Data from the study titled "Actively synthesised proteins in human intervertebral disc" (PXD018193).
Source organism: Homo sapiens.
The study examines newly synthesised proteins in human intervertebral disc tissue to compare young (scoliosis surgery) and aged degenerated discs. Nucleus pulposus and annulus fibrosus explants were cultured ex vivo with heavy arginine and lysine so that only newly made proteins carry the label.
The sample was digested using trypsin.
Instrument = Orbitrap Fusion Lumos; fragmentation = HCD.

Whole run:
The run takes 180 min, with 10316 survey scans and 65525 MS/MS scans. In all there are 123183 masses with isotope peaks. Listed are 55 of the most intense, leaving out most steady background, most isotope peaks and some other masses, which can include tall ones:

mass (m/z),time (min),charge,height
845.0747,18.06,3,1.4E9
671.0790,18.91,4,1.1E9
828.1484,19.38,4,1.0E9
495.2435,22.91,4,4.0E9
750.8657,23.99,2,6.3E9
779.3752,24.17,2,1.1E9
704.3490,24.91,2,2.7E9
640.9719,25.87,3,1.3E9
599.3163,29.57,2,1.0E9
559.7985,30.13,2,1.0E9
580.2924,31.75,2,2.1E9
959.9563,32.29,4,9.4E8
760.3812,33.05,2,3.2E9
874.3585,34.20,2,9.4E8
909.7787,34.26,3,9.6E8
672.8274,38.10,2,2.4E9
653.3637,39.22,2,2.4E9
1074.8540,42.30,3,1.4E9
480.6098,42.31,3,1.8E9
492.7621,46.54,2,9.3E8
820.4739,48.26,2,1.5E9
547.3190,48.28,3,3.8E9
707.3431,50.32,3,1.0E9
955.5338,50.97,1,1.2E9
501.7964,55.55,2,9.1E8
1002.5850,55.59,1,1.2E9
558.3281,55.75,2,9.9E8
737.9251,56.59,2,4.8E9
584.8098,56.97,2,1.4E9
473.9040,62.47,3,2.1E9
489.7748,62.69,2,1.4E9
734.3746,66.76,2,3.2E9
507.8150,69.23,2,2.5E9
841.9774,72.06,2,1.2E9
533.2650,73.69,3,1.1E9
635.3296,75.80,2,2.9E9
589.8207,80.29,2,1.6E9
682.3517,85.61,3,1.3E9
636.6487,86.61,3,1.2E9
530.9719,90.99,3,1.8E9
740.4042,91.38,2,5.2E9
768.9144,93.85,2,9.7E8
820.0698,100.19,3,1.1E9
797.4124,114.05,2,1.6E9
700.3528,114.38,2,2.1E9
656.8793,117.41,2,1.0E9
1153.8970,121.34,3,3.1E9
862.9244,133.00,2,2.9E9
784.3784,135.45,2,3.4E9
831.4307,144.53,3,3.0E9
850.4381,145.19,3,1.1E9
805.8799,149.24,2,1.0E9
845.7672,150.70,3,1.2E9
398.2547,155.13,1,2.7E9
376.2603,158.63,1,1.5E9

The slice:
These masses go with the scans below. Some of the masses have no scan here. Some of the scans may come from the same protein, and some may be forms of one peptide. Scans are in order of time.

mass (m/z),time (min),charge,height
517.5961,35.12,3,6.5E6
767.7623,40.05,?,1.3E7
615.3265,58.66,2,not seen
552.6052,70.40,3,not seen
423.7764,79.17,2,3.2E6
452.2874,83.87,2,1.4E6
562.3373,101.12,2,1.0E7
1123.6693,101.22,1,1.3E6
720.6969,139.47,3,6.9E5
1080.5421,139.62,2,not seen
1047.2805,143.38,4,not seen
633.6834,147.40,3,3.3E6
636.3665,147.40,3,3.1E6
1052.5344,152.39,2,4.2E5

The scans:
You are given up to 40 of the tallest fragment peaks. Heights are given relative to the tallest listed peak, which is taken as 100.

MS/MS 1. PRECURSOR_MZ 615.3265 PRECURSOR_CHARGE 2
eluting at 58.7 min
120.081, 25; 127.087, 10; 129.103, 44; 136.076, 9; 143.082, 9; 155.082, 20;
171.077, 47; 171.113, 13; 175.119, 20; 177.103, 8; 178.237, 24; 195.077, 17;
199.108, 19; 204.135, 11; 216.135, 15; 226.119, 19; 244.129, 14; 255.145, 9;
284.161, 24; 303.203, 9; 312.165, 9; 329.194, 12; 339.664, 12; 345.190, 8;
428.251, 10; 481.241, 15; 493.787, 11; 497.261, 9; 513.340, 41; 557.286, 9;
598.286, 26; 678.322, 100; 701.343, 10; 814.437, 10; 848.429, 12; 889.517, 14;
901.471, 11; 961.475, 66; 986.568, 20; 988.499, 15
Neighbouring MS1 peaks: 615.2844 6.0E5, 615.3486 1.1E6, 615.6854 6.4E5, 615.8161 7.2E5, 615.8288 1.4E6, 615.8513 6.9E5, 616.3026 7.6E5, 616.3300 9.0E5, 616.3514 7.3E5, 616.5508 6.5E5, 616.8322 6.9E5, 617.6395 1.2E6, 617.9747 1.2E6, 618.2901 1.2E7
Candidate peptides:
#1 AGLSSGFIGC[+57.0215]VR[+6.0201]	70%
#2 something else	30%
Source protein: Basement membrane-specific heparan sulfate proteoglycan core protein (HSPG2, P98160), if the peptide is right
Ions assigned:
120.081,immonium F
497.261,y4
814.437,y7
901.471,y8
988.499,y9

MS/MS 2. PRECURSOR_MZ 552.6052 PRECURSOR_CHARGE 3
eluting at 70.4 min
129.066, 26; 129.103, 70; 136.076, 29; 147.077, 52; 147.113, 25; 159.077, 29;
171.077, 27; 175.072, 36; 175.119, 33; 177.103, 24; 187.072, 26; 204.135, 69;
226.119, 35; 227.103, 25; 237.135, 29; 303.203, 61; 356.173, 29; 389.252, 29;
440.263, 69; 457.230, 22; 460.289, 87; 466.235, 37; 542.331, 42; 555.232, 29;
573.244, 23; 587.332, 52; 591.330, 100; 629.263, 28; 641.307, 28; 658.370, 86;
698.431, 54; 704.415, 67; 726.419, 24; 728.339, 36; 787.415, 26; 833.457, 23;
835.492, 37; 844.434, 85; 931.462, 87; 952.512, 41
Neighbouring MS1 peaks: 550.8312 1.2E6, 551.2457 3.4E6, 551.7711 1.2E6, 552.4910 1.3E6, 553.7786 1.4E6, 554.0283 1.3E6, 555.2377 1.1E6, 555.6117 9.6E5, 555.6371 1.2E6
Candidate peptides:
#1 GEMM[+15.9949]DLQHGSLFLR[+6.0201]	30%
#2 GEM[+15.9949]MDLQHGSLFLR[+6.0201]	25%
#3 something else	45%
Source protein: L-lactate dehydrogenase A chain (LDHA, P00338), if the peptide is right
Ions assigned, taking the likeliest candidate:
159.077,a2
187.072,b2
587.332,y10-H2O++
629.263,b6-CH4SO
698.431,y6
835.492,y7

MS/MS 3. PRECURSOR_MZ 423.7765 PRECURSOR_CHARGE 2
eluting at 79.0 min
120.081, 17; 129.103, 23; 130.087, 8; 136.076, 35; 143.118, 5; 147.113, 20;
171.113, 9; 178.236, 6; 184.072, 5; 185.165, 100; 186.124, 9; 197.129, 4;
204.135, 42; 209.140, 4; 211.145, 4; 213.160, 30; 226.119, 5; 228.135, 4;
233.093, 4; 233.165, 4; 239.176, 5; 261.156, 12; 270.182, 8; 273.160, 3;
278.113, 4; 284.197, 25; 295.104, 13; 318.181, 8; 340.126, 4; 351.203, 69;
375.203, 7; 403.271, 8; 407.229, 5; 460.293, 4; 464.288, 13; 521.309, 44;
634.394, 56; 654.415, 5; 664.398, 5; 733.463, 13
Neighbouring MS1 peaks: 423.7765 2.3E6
Candidate peptides:
#1 IVIGLFGK	99%
Source protein: Peptidyl-prolyl cis-trans isomerase C (PPIC, P45877)
Ions assigned:
120.081,immonium F
129.103,y1-H2O
130.087,y1-NH3
143.118,internal IG-CO
147.113,y1
171.113,internal IG
185.165,a2
186.124,y2-H2O
204.135,y2
213.160,b2
261.156,y5++
270.182,internal VIG
284.197,internal IGL
318.181,internal GLF
351.203,y3
375.203,internal GLFG
464.288,y4
521.309,y5
634.394,y6
733.463,y7

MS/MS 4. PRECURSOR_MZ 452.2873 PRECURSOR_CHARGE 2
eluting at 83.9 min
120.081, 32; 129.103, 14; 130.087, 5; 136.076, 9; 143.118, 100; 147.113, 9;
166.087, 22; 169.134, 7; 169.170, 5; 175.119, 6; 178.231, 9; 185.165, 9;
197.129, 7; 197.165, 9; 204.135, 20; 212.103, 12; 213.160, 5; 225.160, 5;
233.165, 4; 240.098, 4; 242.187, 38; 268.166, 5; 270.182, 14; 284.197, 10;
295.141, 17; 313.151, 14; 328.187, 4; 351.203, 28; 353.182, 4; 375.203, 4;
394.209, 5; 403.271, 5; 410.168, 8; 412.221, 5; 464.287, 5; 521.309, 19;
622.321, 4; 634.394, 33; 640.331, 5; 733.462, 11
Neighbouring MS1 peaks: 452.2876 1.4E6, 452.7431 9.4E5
Against scan 3, this peptide measures about 57.02 Da heavier. Recurring here: scan 3's y1, y2, y3, y4, y5, y6 and y7. Moved by the same mass: that scan's b2 to 270.182.
Candidate peptides:
#1 [+57.0215]-IVIGLFGK	85%
#2 something else	15%
Source protein: Peptidyl-prolyl cis-trans isomerase C (PPIC, P45877)
Ions assigned:
120.081,immonium F
129.103,y1-H2O
130.087,y1-NH3
143.118,a1
147.113,y1
185.165,internal VI-CO
204.135,y2
213.160,internal VI
242.187,a2
270.182,b2
284.197,internal IGL
351.203,y3
375.203,internal GLFG
464.287,y4
521.309,y5
634.394,y6
733.462,y7

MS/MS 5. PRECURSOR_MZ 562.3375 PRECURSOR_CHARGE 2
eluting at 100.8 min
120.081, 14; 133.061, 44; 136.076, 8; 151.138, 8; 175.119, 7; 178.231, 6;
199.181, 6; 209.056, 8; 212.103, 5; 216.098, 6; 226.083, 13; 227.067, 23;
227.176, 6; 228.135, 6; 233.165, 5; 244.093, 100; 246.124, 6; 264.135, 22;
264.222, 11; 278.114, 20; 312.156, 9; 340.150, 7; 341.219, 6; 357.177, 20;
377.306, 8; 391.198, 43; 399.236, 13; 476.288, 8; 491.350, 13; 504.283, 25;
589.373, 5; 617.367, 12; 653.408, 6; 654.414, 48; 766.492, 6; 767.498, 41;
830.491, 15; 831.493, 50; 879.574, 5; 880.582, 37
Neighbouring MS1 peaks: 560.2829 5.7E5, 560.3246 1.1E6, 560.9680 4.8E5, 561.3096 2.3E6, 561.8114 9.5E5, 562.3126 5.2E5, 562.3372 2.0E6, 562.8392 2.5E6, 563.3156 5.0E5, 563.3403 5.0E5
Candidate peptides:
#1 DQLIYNLLK[+4.0251]	99%
Source protein: L-lactate dehydrogenase A chain (LDHA, P00338)
Ions assigned:
136.076,immonium Y
151.138,y1
199.181,internal LI-CO
216.098,a2
226.083,b2-H2O
227.067,b2-NH3
227.176,internal LI
228.135,internal NL
244.093,b2
264.222,y2
278.114,internal YN
340.150,b3-NH3
341.219,internal NLL
357.177,b3
377.306,y3
391.198,internal IYN
491.350,y4
504.283,internal LIYN
654.414,y5
767.498,y6
880.582,y7

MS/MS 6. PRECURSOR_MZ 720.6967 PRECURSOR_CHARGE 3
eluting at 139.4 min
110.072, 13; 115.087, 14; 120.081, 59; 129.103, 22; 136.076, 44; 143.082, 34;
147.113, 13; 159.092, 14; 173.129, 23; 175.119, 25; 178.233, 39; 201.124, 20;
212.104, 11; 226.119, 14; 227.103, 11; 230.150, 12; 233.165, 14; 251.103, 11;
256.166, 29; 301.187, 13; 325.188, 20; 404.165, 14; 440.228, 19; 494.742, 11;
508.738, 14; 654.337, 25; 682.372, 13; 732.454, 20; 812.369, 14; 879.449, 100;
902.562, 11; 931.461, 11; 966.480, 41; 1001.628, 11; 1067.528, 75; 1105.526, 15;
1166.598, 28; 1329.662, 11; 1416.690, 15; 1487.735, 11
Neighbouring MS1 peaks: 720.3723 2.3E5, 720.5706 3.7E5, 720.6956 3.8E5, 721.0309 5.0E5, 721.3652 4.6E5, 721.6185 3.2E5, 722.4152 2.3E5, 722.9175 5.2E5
Candidate peptides:
#1 [+43.0058]-VISSGSVASYVTSPQGFQFR	80%
#2 something else	20%
Source protein: Basement membrane-specific heparan sulfate proteoglycan core protein (HSPG2, P98160), if the peptide is right
Ions assigned:
115.087,a1
120.081,immonium F
136.076,immonium Y
143.082,b1
173.129,internal IS-CO
175.119,y1
201.124,internal IS
226.119,internal PQ
251.103,internal SY
256.166,b2
325.188,b3-H2O
440.228,y7++
654.337,y5
879.449,y7
966.480,y8
1067.528,y9
1166.598,y10
1329.662,y11
1416.690,y12
1487.735,y13

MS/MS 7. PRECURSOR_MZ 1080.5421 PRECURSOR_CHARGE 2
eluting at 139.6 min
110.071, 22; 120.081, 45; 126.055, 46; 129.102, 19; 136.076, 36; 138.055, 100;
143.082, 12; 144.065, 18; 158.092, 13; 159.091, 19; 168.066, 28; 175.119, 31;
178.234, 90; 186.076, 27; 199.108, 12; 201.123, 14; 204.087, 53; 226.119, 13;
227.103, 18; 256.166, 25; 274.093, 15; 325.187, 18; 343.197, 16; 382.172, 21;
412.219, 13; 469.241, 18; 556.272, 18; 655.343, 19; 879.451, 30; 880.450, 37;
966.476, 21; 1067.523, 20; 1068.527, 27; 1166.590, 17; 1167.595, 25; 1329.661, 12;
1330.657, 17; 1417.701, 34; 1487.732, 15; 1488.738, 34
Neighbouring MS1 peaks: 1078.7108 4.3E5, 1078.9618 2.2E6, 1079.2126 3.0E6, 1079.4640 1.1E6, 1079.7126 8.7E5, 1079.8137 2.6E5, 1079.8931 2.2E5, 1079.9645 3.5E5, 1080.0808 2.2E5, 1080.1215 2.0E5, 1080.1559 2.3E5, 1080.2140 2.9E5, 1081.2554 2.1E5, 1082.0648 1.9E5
Candidate peptides:
#1 [+43.0058]-VISSGSVASYVTSPQGFQFR	90%
Source protein: Basement membrane-specific heparan sulfate proteoglycan core protein (HSPG2, P98160)
Ions assigned:
120.081,immonium F
136.076,immonium Y
143.082,b1
158.092,y1-NH3
175.119,y1
256.166,b2
325.187,b3-H2O
343.197,b3
412.219,b4-H2O
469.241,b5-H2O
556.272,b6-H2O
655.343,b7-H2O
879.451,y7
966.476,y8
1067.523,y9
1068.527,y9 M+1
1166.590,y10
1329.661,y11
1330.657,y11 M+1
1487.732,y13
1488.738,b15-H2O

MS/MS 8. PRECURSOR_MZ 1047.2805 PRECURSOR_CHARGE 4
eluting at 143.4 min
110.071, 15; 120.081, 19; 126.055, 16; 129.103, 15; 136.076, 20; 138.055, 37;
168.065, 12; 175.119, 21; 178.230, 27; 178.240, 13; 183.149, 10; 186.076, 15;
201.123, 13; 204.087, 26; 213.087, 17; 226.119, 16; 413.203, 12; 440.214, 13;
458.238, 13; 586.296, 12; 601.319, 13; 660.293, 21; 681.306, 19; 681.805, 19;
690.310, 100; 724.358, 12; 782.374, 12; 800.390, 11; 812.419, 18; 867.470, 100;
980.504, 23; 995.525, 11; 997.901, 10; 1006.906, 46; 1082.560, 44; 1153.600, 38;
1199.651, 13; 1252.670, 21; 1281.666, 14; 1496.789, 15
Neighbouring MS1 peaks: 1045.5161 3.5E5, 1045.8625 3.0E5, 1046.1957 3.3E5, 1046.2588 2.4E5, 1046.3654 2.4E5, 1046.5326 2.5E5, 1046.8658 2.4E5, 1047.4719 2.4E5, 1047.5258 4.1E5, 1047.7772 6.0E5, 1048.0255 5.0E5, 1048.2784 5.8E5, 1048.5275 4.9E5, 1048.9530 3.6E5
Candidate peptides:
#1 YTLSYTAGPQGSPLSDPDVQITGNNIMLVASQPALQGPER	90%
Source protein: Basement membrane-specific heparan sulfate proteoglycan core protein (HSPG2, P98160)
Ions assigned:
136.076,immonium Y
175.119,y1
226.119,internal AGP
413.203,internal PLSD
440.214,internal PDVQ
458.238,y4
586.296,y5
782.374,b7-H2O
800.390,b7
867.470,y8
995.525,y9
1082.560,y10
1153.600,y11
1252.670,y12
1496.789,y14

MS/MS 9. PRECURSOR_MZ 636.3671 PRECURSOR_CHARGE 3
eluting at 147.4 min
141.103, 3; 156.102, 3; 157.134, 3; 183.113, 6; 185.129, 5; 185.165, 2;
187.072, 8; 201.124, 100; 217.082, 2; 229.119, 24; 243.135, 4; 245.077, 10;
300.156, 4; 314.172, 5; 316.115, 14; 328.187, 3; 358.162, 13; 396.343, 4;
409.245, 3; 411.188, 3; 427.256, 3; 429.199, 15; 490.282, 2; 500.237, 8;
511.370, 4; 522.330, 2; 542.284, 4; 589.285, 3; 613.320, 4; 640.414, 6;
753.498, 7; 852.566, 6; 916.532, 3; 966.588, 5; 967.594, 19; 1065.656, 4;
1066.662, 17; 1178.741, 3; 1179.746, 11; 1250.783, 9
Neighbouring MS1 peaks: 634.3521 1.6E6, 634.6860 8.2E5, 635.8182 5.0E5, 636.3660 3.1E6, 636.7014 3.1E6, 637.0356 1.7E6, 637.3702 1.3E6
Candidate peptides:
#1 DLADELALVDVIEDK[+4.0251]LK[+4.0251]	98%
Source protein: L-lactate dehydrogenase A chain (LDHA, P00338)
Ions assigned:
157.134,internal LA-CO
185.129,internal LA
187.072,internal AD
201.124,a2
217.082,internal DE-CO
229.119,b2
243.135,internal EL
245.077,internal DE
300.156,b3
314.172,internal ELA
316.115,internal ADE
328.187,internal LVD
358.162,internal DEL
396.343,y3
427.256,internal ELAL
429.199,internal LADE
490.282,internal IEDK[+4.0251]
511.370,y4
640.414,y5
753.498,y6
852.566,y7
967.594,y8
1066.662,y9
1179.746,y10
1250.783,y11

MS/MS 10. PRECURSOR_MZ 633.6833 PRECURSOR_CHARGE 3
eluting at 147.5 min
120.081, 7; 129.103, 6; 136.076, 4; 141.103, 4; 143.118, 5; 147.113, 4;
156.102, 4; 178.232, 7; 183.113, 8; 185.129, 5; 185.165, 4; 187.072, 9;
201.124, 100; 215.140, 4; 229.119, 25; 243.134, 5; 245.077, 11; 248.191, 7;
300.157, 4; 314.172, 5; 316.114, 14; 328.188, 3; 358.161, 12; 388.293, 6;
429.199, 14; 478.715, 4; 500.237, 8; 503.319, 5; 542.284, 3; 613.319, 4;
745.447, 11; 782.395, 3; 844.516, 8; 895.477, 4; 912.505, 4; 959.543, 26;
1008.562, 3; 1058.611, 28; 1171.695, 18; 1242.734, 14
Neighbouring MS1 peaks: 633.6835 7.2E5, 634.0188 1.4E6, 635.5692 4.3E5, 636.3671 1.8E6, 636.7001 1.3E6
Compared with scan 9, this peptide measures about 8.05 Da lighter. Shared peaks include scan 9's b2 and b3. Shifted by that mass: that scan's y3 to 388.293, y4 to 503.319, y6 to 745.447, y7 to 844.516, y8 to 959.543.
Candidate peptides:
#1 DLADELALVDVIEDKLK	99%
Source protein: L-lactate dehydrogenase A chain (LDHA, P00338)
Ions assigned:
129.103,y1-H2O
147.113,y1
185.129,internal LA
187.072,internal AD
201.124,a2
215.140,internal EL-CO
229.119,b2
243.134,internal EL
245.077,internal DE
300.157,b3
314.172,internal ELA
316.114,internal ADE
328.188,internal LVD
358.161,internal DEL
388.293,y3
429.199,internal LADE
503.319,y4
745.447,y6
844.516,y7
959.543,y8
1058.611,y9
1171.695,y10
1242.734,y11

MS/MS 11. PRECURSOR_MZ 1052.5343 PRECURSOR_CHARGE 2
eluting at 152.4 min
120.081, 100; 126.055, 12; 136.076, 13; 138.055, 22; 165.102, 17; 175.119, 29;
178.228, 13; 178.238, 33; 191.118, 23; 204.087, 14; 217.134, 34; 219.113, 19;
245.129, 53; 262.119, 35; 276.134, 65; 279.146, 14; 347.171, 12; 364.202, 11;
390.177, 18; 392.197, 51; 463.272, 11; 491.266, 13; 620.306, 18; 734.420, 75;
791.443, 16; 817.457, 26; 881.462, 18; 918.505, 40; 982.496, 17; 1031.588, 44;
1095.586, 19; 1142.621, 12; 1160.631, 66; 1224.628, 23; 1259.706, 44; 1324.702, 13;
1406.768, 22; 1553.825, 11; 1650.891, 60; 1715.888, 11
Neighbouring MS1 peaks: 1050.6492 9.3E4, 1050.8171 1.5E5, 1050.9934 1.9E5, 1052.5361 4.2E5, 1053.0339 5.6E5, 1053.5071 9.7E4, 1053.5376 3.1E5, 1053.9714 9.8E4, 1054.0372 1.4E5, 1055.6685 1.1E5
Candidate peptides:
#1 [+43.0058]-AFQPFFVELTM[+15.9949]PYSVIR	75%
#2 something else	25%
Source protein: Alpha-2-macroglobulin (A2M, P01023) (or a close relative), if the peptide is right
Ions assigned:
120.081,immonium F
136.076,immonium Y
175.119,y1
262.119,b2
390.177,b3
392.197,internal PFF
491.266,internal PFFV
620.306,internal PFFVE
734.420,y6
817.457,y7-CH4SO
881.462,y7
918.505,y8-CH4SO
982.496,y8
1031.588,y9-CH4SO
1095.586,y9
1160.631,y10-CH4SO
1224.628,y10
1259.706,y11-CH4SO
1406.768,y12-CH4SO
1650.891,y14-CH4SO

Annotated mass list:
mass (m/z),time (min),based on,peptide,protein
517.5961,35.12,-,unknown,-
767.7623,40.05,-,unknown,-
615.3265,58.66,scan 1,AGLSSGFIGC[+57.0215]VR[+6.0201] (uncertain),"HSPG2, if the peptide is right"
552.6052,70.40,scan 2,GEMM[+15.9949]DLQHGSLFLR[+6.0201] (only a guess),"LDHA, if the peptide is right"
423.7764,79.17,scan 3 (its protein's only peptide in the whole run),IVIGLFGK,PPIC (rests on one peptide)
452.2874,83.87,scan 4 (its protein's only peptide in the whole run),[+57.0215]-IVIGLFGK,PPIC (rests on one peptide)
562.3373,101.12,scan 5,DQLIYNLLK[+4.0251],LDHA
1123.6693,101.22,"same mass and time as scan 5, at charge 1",DQLIYNLLK[+4.0251],LDHA
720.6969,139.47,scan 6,[+43.0058]-VISSGSVASYVTSPQGFQFR (uncertain),"HSPG2, if the peptide is right"
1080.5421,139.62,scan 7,[+43.0058]-VISSGSVASYVTSPQGFQFR,HSPG2
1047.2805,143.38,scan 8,YTLSYTAGPQGSPLSDPDVQITGNNIMLVASQPALQGPER,HSPG2
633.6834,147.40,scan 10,DLADELALVDVIEDKLK,LDHA
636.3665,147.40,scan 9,DLADELALVDVIEDK[+4.0251]LK[+4.0251],LDHA
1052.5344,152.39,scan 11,[+43.0058]-AFQPFFVELTM[+15.9949]PYSVIR (uncertain),"A2M (or a close relative), if the peptide is right"

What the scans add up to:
- Scans 5, 9 and 10: 2 peptides of L-lactate dehydrogenase A chain (LDHA, P00338). These scans cover residues 6-14 and 43-59 of its 332 residues. Scan 2 may belong here too.
- Scans 7 and 8: 2 peptides of Basement membrane-specific heparan sulfate proteoglycan core protein (HSPG2, P98160). These scans cover residues 168-187 and 1417-1456 of its 4391 residues. Scans 1 and 6 may belong here too.